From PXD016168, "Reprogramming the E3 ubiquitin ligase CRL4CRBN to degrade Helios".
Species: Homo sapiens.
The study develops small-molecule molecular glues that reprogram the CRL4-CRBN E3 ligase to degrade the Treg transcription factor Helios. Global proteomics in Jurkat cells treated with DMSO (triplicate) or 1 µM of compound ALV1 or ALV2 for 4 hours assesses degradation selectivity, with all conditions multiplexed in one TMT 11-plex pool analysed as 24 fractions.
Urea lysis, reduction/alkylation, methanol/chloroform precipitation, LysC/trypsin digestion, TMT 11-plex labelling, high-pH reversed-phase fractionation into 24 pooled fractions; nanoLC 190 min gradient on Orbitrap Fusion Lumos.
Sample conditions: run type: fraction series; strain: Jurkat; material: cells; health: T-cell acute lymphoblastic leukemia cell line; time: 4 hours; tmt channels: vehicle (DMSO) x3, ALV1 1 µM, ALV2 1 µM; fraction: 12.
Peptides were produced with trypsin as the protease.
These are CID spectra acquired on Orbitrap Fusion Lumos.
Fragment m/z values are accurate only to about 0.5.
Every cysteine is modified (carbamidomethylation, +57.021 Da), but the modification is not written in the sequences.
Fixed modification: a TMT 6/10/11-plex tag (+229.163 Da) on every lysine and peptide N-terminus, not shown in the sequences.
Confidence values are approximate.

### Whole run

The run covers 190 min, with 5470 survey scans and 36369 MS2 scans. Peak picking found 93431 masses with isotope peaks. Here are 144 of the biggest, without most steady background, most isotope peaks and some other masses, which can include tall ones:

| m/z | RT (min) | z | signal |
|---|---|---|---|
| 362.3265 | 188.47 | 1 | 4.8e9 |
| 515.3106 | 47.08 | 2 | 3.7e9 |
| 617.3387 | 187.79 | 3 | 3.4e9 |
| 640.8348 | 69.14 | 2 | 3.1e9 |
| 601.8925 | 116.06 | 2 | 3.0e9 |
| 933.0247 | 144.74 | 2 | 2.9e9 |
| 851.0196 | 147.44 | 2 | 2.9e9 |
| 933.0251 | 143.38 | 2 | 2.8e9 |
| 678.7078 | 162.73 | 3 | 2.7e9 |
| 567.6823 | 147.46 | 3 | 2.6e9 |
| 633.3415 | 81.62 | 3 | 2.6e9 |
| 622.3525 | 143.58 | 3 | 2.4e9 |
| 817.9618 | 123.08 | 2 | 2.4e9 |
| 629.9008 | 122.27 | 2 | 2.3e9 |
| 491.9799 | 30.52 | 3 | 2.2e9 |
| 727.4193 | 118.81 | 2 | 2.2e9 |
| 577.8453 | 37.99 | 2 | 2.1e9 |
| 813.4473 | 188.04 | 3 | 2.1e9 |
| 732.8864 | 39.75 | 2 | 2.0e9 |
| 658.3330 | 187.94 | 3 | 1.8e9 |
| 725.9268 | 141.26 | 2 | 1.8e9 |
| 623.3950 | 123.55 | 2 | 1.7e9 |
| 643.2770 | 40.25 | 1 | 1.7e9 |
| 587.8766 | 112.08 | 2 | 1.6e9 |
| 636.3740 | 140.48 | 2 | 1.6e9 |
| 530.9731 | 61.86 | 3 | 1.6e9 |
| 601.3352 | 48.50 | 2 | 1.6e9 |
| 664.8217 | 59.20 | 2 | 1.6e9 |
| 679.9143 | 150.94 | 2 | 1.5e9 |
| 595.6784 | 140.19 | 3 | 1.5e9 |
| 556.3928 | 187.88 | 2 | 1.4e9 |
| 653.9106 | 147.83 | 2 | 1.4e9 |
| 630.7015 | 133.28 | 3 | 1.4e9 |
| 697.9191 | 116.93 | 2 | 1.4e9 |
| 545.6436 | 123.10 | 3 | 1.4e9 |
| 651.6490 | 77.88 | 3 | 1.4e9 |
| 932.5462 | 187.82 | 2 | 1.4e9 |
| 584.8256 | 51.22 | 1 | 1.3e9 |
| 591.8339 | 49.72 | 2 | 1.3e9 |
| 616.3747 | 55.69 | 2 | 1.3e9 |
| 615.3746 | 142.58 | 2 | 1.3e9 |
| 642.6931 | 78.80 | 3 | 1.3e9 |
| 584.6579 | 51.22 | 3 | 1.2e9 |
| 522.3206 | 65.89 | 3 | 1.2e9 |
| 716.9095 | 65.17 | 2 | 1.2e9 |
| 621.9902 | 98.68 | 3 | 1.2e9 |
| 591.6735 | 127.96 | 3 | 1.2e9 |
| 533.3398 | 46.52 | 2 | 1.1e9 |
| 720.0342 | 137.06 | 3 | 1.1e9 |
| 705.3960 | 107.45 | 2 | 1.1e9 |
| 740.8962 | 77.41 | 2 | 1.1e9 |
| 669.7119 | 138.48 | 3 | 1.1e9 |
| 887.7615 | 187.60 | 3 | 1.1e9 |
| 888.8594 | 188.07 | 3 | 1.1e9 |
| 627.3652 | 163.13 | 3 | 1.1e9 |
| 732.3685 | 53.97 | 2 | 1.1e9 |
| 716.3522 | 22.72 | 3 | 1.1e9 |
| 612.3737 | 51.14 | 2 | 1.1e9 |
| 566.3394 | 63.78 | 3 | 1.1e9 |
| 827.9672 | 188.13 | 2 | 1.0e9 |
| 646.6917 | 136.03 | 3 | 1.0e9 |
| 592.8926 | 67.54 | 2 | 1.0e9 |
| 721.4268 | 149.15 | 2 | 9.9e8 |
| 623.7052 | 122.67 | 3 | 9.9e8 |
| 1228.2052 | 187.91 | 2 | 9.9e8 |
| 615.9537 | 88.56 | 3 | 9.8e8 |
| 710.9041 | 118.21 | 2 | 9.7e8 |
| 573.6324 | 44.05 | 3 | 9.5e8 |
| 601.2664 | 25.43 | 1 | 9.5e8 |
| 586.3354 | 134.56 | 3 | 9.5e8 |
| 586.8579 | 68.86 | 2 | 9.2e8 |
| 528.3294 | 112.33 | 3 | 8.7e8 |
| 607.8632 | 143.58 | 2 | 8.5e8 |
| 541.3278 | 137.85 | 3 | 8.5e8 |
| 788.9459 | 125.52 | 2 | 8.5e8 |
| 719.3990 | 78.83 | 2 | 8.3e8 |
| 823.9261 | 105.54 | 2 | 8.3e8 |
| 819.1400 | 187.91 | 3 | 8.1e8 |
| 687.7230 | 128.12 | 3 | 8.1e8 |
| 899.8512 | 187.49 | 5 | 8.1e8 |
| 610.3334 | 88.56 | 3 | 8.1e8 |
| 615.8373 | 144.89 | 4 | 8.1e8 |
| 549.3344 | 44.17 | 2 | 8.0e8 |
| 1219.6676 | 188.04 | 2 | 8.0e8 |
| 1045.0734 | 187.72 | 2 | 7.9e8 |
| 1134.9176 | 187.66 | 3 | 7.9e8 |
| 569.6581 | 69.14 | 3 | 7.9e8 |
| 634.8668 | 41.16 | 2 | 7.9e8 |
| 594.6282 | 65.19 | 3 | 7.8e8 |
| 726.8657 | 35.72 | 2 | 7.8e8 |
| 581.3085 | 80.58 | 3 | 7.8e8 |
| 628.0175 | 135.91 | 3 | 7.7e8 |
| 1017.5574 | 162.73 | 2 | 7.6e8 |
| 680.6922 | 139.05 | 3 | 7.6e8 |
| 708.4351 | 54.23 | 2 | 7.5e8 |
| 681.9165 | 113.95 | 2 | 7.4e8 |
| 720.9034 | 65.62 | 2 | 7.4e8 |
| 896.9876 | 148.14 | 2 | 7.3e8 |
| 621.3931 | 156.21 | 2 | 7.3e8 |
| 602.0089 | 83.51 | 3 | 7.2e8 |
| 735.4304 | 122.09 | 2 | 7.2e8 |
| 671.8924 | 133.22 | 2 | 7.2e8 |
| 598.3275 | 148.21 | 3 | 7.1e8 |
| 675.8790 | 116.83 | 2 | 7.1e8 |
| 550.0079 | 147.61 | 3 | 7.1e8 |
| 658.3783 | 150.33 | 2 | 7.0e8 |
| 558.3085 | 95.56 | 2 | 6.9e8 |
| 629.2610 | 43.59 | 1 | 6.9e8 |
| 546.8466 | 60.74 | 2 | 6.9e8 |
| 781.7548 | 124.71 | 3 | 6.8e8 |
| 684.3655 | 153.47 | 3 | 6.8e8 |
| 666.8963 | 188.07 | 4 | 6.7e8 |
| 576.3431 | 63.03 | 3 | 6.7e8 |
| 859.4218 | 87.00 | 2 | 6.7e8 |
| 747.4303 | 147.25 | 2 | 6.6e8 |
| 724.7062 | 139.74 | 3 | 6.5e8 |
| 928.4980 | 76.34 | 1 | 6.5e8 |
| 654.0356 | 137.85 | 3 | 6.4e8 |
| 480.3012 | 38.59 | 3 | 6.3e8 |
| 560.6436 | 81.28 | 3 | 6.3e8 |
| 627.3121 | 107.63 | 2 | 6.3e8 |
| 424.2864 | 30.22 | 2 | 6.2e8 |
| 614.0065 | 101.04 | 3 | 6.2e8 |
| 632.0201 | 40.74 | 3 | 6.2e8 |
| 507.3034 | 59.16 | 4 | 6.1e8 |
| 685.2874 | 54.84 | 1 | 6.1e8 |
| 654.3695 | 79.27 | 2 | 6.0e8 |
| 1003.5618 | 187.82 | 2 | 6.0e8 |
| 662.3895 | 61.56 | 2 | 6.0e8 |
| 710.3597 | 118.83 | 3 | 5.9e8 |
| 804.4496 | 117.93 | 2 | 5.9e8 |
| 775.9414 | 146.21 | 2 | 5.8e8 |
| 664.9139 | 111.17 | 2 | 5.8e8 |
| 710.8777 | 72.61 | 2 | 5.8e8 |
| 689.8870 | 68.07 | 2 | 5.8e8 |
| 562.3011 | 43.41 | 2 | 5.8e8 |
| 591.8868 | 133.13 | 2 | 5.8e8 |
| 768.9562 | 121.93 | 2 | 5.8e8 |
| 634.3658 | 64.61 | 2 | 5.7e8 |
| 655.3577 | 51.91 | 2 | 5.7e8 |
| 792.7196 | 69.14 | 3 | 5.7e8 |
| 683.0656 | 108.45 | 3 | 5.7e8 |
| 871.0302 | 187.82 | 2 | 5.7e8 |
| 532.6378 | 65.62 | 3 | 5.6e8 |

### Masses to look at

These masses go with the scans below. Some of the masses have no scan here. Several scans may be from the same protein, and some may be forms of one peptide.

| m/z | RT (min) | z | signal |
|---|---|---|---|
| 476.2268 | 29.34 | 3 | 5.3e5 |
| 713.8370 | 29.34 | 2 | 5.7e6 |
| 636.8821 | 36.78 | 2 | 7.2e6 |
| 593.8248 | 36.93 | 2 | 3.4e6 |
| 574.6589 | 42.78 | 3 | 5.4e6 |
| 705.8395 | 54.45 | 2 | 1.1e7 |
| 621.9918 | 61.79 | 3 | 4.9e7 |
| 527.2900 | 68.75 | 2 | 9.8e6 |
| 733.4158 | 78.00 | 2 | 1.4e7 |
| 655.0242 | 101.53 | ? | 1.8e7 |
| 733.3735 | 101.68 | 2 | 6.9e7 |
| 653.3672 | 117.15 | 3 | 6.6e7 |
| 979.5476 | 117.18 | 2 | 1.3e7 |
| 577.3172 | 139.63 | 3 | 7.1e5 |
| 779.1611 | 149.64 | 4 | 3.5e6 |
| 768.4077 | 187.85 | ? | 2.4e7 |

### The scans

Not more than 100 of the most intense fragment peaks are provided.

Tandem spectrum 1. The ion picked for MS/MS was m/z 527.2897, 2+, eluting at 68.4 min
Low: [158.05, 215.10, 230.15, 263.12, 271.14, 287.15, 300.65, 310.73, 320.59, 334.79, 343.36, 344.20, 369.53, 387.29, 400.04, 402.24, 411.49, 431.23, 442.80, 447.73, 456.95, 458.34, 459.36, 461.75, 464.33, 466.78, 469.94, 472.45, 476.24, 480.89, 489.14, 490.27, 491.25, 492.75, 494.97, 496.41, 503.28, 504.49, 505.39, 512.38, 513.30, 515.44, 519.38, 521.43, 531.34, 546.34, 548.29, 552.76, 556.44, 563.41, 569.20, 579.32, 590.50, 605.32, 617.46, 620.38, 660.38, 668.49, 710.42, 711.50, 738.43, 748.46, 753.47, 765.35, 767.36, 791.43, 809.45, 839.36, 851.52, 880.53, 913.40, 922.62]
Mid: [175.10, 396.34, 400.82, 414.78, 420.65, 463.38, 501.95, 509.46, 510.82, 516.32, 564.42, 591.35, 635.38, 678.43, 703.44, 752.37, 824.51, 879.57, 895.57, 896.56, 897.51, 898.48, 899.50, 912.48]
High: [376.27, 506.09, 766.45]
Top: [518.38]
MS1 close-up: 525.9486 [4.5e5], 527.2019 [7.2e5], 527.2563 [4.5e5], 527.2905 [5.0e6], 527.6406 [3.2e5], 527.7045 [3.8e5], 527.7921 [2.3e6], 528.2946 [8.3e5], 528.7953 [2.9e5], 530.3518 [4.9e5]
Fragment assignments:
175.10,y(1)
506.09,y(4)
563.41,y(5)
635.38,b(5)
766.45,b(6)
879.57,b(7)
617.46,b(5)-H2O
748.46,b(6)-H2O
463.38,a(3)
518.38,prec-H2O++
880.53,b(7) isotope
Proposed sequence: GGFGSMLR
Match probability: 0.99
Other contenders: -
From: Splicing regulator SDE2 (SDE2, Q6IQ49)

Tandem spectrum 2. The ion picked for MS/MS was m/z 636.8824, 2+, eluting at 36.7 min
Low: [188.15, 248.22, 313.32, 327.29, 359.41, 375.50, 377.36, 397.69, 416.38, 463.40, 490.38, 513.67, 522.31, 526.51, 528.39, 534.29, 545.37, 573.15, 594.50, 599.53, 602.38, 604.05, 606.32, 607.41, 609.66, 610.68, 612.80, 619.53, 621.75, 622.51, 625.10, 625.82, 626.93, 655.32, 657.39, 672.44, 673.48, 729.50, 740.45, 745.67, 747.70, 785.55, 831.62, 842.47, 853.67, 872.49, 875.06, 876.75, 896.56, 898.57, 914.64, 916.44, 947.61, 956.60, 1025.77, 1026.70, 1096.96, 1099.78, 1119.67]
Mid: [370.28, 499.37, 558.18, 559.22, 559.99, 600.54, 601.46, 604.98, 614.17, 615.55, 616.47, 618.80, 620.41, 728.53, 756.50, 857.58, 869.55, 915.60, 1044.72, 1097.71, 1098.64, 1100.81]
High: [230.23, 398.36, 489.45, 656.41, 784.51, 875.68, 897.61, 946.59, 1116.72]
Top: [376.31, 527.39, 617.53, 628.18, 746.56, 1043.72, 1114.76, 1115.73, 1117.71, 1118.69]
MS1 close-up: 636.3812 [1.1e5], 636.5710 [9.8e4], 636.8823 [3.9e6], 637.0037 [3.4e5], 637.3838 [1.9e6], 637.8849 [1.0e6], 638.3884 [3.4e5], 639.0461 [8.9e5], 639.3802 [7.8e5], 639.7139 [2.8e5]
Fragment assignments:
376.31,y(1)
489.45,y(2)
617.53,y(3)
746.56,y(4)
875.68,y(5)
946.59,y(6)
398.36,b(2)
527.39,b(3)
656.41,b(4)
784.51,b(5)
897.61,b(6)
599.53,y(3)-H2O
600.54,y(3)-NH3
728.53,y(4)-H2O
857.58,y(5)-H2O
370.28,a(2)
499.37,a(3)
756.50,a(5)
869.55,a(6)
628.18,prec-H2O++
377.36,y(1) isotope
490.38,y(2) isotope
528.39,b(3) isotope
657.39,b(4) isotope
747.70,y(4) isotope
785.55,b(5) isotope
876.75,y(5) isotope
898.57,b(6) isotope
947.61,y(6) isotope
Proposed sequence: PAEEQLK
Match probability: 0.99
Other contenders: -
From: Importin-11 (IPO11, Q9UI26)

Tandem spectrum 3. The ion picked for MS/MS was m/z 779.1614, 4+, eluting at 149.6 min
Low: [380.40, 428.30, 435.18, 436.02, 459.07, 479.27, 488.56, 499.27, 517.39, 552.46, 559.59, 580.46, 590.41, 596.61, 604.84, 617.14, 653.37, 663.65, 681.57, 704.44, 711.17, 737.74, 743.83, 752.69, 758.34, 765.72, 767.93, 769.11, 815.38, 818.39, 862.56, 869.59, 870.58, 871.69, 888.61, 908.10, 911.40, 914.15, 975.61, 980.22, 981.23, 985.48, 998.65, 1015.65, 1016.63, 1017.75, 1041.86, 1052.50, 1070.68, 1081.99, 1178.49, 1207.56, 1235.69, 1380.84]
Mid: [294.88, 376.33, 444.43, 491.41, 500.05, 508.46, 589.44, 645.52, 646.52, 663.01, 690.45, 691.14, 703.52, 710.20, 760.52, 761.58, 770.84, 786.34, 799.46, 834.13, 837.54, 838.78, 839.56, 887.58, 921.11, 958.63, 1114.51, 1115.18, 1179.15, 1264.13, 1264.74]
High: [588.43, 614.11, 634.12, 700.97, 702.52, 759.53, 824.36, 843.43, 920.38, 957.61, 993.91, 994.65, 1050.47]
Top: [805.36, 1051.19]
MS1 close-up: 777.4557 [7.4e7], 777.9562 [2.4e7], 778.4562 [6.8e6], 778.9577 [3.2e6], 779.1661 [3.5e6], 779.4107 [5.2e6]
Fragment assignments:
376.33,y(1)
491.41,y(2)
588.43,y(3)
294.88,y(3)++
645.52,y(4)
702.52,y(5)
759.53,y(6)
887.58,y(7)
1015.65,y(8)
838.78,b(10)++
920.38,b(11)++
993.91,b(12)++
1050.47,b(13)++
1114.51,b(14)++
1264.13,b(18)++
869.59,y(7)-H2O
589.44,y(3) isotope
646.52,y(4) isotope
703.52,y(5) isotope
760.52,y(6) isotope
888.61,y(7) isotope
1016.63,y(8) isotope
Proposed sequence: TKIDCDNLEQYFIQQGGGPDK
Match probability: 0.99
Other contenders: -
From: ATP-dependent RNA helicase DDX1 (DDX1, Q92499)

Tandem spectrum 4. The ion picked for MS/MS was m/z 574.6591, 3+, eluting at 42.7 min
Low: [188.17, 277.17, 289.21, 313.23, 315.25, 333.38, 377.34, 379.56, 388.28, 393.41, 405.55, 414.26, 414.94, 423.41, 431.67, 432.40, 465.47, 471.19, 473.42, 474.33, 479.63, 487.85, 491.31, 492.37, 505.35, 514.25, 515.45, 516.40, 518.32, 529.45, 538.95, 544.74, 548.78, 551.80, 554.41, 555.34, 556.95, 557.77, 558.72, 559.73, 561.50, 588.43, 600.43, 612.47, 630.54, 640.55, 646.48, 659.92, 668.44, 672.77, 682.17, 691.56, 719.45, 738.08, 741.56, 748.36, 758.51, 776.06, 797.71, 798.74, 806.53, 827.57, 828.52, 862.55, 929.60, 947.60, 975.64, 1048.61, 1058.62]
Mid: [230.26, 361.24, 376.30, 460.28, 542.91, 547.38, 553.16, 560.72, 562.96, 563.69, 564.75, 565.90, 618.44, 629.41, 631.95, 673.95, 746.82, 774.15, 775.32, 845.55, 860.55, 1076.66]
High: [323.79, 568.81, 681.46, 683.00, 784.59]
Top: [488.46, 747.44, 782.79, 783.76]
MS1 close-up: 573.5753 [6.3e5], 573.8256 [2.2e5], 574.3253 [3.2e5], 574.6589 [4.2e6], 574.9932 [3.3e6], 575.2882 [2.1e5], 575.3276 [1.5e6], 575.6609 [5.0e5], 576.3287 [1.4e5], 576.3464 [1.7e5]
Fragment assignments:
376.30,y(1)
323.79,y(3)++
488.46,y(6)++
588.43,y(8)++
631.95,y(9)++
681.46,y(10)++
361.24,b(1)
460.28,b(2)
547.38,b(3)
618.44,b(4)
747.44,b(5)
860.55,b(6)
947.60,b(7)
1076.66,b(8)
673.95,b(10)++
515.45,y(2)-NH3
629.41,y(3)-NH3
758.51,y(4)-NH3
845.55,y(5)-NH3
568.81,prec-H2O+++
377.34,y(1) isotope
630.54,y(3)-NH3 isotope
748.36,b(5) isotope
Proposed sequence: MVSAEISENRK
Match probability: 0.99
Other contenders: -
From: Splicing regulator SDE2 (SDE2, Q6IQ49)

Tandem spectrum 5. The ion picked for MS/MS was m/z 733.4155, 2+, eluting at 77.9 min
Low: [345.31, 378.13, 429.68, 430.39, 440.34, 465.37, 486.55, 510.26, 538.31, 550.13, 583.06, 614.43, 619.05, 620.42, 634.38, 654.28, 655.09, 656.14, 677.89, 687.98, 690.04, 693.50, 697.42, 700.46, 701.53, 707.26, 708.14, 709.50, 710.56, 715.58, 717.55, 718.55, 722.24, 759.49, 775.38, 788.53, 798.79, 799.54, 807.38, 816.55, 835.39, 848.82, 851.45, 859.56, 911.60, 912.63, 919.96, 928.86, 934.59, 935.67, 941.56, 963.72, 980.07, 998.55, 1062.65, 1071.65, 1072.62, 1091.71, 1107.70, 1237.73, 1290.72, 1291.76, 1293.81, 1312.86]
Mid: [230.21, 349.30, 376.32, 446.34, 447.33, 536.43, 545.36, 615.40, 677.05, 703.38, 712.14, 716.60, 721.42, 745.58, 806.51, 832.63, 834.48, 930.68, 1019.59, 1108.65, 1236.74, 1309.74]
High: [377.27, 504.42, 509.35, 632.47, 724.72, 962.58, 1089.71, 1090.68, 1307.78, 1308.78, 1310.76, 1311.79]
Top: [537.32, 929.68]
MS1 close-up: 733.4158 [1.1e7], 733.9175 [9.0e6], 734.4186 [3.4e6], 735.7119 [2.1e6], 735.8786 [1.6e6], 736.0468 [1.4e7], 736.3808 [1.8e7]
Fragment assignments:
376.32,y(1)
504.42,y(3)
632.47,y(4)
745.58,y(5)
832.63,y(6)
929.68,y(7)
1089.71,y(8)
545.36,y(8)++
377.27,b(1)
537.32,b(2)
721.42,b(4)
834.48,b(5)
962.58,b(6)
1019.59,b(7)
1090.68,b(8)
614.43,y(4)-H2O
615.40,y(4)-NH3
911.60,y(7)-H2O
1071.65,y(8)-H2O
703.38,b(4)-H2O
816.55,b(5)-H2O
349.30,a(1)
509.35,a(2)
693.50,a(4)
806.51,a(5)
934.59,a(6)
1062.65,a(8)
724.72,prec-H2O++
378.13,b(1) isotope
538.31,b(2) isotope
722.24,b(4) isotope
835.39,b(5) isotope
930.68,y(7) isotope
963.72,b(6) isotope
1091.71,b(8) isotope
Proposed sequence: FCPSIQGAK
Match probability: 0.99
Other contenders: -
From: F-box only protein 30 (FBXO30, Q8TB52)

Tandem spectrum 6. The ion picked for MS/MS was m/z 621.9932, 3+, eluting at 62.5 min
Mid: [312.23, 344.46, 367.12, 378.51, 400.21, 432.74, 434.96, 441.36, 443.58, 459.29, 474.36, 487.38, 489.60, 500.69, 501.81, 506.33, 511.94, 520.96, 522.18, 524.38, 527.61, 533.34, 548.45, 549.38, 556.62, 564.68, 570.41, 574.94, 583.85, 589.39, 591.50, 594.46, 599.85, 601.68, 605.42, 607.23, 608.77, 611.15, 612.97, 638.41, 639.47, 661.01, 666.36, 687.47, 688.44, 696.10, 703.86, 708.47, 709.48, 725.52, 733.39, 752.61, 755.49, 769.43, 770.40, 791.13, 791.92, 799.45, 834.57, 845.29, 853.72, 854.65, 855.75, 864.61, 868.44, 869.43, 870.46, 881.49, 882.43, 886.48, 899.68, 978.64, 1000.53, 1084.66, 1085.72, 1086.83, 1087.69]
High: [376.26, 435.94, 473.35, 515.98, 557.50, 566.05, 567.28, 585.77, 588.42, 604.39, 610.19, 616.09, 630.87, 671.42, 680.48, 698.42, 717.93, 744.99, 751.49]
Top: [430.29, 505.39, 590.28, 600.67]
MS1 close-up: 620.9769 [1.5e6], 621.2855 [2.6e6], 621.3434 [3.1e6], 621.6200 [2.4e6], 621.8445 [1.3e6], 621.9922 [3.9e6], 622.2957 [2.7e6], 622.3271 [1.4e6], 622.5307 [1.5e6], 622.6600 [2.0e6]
Fragment assignments:
430.29,y(4)
567.28,y(5)
698.42,y(6)
799.45,y(7)
400.21,y(7)++
886.48,y(8)
1000.53,y(9)
500.69,y(9)++
557.50,y(10)++
487.38,b(3)
588.42,b(4)
751.49,b(5)
376.26,b(5)++
864.61,b(6)
978.64,b(7)
533.34,b(8)++
583.85,b(9)++
717.93,b(11)++
570.41,b(4)-H2O
459.29,a(3)
589.39,b(4) isotope
752.61,b(5) isotope
Proposed sequence: SAVTYLNSTMHPGTR
Match probability: 0.99
Other contenders: -
From: PHD finger protein 21A (PHF21A, Q96BD5)

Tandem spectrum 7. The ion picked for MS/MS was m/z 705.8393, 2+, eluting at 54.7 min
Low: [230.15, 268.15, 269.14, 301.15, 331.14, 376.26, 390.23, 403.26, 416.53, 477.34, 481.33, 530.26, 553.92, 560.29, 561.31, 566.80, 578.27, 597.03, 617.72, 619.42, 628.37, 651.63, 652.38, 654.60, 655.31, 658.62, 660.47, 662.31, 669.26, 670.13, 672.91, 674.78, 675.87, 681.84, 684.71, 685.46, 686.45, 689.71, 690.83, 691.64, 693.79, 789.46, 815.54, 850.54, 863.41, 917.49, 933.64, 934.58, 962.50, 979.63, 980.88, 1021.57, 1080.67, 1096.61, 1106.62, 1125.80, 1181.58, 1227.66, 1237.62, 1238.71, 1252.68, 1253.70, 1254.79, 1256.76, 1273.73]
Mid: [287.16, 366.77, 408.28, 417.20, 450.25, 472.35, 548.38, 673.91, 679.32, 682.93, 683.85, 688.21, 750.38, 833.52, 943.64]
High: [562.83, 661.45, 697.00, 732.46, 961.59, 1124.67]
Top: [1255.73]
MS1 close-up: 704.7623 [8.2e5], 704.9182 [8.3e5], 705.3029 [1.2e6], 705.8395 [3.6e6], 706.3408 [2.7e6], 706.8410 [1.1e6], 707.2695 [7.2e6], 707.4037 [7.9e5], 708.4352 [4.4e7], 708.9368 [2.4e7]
Fragment assignments:
287.16,y(2)
450.25,y(3)
578.27,y(4)
679.32,y(5)
750.38,y(6)
863.41,y(7)
1021.57,y(9)
390.23,b(1)
477.34,b(2)
548.38,b(3)
661.45,b(4)
732.46,b(5)
833.52,b(6)
961.59,b(7)
1124.67,b(8)
1255.73,b(9)
269.14,y(2)-H2O
560.29,y(4)-H2O
561.31,y(4)-NH3
943.64,b(7)-H2O
1237.62,b(9)-H2O
1096.61,a(8)
1227.66,a(9)
697.00,prec-H2O++
962.50,b(7) isotope
1125.80,b(8) isotope
1256.76,b(9) isotope
Proposed sequence: CSALATQYMH
Match probability: 0.99
Other contenders: -
From: MICOS complex subunit MIC19 (CHCHD3, Q9NX63)

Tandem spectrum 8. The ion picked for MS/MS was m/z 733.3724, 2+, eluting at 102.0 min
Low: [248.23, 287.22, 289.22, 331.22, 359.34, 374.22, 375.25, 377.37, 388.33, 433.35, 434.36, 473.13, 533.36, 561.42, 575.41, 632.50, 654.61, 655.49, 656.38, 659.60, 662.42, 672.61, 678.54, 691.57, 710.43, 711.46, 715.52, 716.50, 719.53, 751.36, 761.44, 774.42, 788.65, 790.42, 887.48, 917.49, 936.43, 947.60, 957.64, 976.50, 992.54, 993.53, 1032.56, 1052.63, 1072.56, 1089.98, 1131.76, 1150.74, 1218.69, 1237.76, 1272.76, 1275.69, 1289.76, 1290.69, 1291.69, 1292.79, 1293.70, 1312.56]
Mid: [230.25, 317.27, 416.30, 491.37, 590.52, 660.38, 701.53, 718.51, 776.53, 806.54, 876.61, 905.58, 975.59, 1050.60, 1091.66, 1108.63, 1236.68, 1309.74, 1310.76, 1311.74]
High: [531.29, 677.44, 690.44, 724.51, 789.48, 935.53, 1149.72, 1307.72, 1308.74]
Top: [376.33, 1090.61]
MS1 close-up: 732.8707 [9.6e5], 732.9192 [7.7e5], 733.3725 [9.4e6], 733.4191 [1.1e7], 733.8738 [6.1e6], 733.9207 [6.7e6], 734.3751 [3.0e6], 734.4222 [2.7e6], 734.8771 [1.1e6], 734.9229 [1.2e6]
Fragment assignments:
376.33,y(1)
491.37,y(2)
677.44,y(3)
806.54,y(4)
935.53,y(5)
1050.60,y(6)
416.30,b(1)
531.29,b(2)
660.38,b(3)
975.59,b(5)
1090.61,b(6)
917.49,y(5)-H2O
1072.56,b(6)-H2O
388.33,a(1)
632.50,a(3)
761.44,a(4)
947.60,a(5)
789.48,b(4) or y(4)-NH3
724.51,prec-H2O++
377.37,y(1) isotope
678.54,y(3) isotope
936.43,y(5) isotope
976.50,b(5) isotope
1091.66,b(6) isotope
Proposed sequence: WDEEWDK
Match probability: 0.99
Other contenders: -
From: Clathrin interactor 1 (CLINT1, Q14677)

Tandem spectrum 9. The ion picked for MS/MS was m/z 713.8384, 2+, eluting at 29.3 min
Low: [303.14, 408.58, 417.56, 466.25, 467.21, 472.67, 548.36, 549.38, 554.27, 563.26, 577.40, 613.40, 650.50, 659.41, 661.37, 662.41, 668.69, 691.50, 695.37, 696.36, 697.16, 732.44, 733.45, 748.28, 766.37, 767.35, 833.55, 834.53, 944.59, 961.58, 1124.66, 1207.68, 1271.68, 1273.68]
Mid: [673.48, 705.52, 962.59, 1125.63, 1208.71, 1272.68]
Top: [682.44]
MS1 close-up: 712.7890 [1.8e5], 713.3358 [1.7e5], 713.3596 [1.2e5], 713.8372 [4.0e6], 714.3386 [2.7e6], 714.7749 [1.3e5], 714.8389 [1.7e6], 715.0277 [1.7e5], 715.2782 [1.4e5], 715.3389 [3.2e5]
Relative to scan 7, this peptide measures about 16.00 Da heavier. Shared peaks include that scan's b(3), b(4), b(5), b(6), b(7) and b(8). Moved by the same mass: scan 7's b(9) to 1271.68, y(2) to 303.14, y(3) to 466.25, y(5) to 695.37.
Fragment assignments:
303.14,y(2)
466.25,y(3)
695.37,y(5)
548.36,b(3)
661.37,b(4)
732.44,b(5)
833.55,b(6)
961.58,b(7)
1124.66,b(8)
1271.68,b(9)
748.28,y(6)-H2O
944.59,b(7)-NH3
Proposed sequence: CSALATQYM[Oxidation]H
Match probability: 0.90
Other contenders: -
From: MICOS complex subunit MIC19 (CHCHD3, Q9NX63)

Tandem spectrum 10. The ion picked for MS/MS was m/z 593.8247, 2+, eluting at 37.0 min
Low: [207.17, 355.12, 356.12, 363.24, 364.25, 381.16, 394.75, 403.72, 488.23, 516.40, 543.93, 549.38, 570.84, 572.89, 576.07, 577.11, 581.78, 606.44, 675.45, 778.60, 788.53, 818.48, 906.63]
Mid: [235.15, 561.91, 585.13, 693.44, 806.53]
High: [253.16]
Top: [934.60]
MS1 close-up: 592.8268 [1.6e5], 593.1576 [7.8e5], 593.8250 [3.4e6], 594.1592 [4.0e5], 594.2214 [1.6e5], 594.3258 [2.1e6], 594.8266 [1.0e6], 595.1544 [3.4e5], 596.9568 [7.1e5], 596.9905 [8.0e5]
Fragment assignments:
253.16,y(2)
549.38,b(3)
606.44,b(4)
693.44,b(5)
806.53,b(6)
934.60,b(7)
235.15,y(2)-H2O
364.25,y(3)-NH3
675.45,b(5)-H2O
788.53,b(6)-H2O
906.63,a(7)
585.13,prec-H2O++
Proposed sequence: GYVGSIQPH
Match probability: 0.99
Other contenders: -
From: Protein RRP5 homolog (PDCD11, Q14690)

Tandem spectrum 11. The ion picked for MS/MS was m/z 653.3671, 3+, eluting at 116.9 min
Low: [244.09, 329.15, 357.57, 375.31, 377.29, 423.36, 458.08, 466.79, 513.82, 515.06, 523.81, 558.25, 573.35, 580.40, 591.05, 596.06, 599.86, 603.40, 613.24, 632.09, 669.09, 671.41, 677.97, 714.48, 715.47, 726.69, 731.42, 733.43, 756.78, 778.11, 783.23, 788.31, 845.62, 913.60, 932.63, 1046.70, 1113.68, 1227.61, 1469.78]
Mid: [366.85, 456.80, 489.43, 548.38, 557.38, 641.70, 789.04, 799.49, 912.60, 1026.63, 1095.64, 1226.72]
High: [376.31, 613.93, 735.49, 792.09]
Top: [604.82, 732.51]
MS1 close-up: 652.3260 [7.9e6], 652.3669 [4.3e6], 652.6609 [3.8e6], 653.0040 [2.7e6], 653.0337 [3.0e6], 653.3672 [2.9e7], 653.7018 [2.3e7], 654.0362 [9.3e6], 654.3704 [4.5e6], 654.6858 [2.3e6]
Fragment assignments:
376.31,y(1)
489.43,y(2)
732.51,y(4)
366.85,y(4)++
845.62,y(5)
423.36,y(5)++
932.63,y(6)
1046.70,y(7)
523.81,y(7)++
573.35,b(3)
799.49,b(5)
912.60,b(6)
456.80,b(6)++
1026.63,b(7)
513.82,b(7)++
1113.68,b(8)
557.38,b(8)++
1226.72,b(9)
613.93,b(9)++
677.97,b(10)++
1469.78,b(11)
735.49,b(11)++
792.09,b(12)++
714.48,y(4)-H2O
1095.64,b(8)-H2O
548.38,b(8)-H2O++
604.82,b(9)-H2O++
669.09,b(10)-H2O++
377.29,y(1) isotope
733.43,y(4) isotope
913.60,b(6) isotope
1227.61,b(9) isotope
Proposed sequence: VEDPEINSIQDIK
Match probability: 0.99
Other contenders: -
From: Protein RRP5 homolog (PDCD11, Q14690)

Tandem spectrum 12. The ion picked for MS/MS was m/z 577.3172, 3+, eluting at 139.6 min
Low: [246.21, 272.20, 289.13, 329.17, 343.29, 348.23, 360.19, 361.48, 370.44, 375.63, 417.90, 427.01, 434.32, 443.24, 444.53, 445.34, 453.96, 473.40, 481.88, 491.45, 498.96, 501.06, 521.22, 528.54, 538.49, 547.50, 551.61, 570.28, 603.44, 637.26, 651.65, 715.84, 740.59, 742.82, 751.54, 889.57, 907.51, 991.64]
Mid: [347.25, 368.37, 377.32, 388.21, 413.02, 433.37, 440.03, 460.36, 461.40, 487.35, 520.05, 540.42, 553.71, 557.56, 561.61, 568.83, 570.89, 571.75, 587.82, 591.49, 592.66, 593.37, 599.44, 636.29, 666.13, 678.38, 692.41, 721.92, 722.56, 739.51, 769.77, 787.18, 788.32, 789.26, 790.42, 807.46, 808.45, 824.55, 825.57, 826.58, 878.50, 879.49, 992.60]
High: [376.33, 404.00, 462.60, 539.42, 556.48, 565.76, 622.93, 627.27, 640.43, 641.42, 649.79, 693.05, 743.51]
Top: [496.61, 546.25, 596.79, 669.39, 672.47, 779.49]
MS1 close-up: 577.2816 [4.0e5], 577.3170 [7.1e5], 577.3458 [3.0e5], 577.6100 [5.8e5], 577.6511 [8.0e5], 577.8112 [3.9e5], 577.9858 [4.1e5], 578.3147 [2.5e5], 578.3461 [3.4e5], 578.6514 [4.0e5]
Fragment assignments:
246.21,y(2)
347.25,y(3)
460.36,y(4)
692.41,y(6)
807.46,y(7)
404.00,y(7)++
343.29,b(1)
824.55,b(6)
462.60,b(7)++
520.05,b(8)++
461.40,y(4) isotope
Proposed sequence: IPPESAVDTMLTAR
Match probability: 0.90
Other contenders: -
From: Phosphoprotein associated with glycosphingolipid-enriched microdomains 1 (PAG1, Q9NWQ8)

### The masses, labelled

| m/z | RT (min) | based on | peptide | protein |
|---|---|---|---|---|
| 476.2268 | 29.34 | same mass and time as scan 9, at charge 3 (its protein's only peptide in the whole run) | CSALATQYM[Oxidation]H | CHCHD3 (rests on one peptide) |
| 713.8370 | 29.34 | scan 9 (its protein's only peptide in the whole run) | CSALATQYM[Oxidation]H | CHCHD3 (rests on one peptide) |
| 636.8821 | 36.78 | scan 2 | PAEEQLK | IPO11 |
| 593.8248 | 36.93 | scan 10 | GYVGSIQPH | PDCD11 |
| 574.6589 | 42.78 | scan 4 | MVSAEISENRK | SDE2 |
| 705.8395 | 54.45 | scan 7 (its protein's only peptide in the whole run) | CSALATQYMH | CHCHD3 (rests on one peptide) |
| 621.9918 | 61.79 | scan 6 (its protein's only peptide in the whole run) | SAVTYLNSTMHPGTR | PHF21A (rests on one peptide) |
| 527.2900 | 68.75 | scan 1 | GGFGSMLR | SDE2 |
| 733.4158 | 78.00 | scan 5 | FCPSIQGAK | FBXO30 |
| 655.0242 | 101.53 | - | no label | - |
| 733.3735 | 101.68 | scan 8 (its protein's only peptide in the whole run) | WDEEWDK | CLINT1 (rests on one peptide) |
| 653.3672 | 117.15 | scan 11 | VEDPEINSIQDIK | PDCD11 |
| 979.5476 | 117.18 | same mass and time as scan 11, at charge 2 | VEDPEINSIQDIK | PDCD11 |
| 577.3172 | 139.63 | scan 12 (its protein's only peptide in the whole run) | IPPESAVDTMLTAR | PAG1 (rests on one peptide) |
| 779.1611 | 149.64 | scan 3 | TKIDCDNLEQYFIQQGGGPDK | DDX1 |
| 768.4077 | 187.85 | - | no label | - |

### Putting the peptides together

- Scans 1 and 4: 2 peptides of Splicing regulator SDE2 (SDE2, Q6IQ49). These scans cover residues 79-86 and 182-192 of its 451 residues.
- Scans 10 and 11: 2 peptides of Protein RRP5 homolog (PDCD11, Q14690). These scans cover residues 1310-1322 and 1329-1337 of its 1871 residues.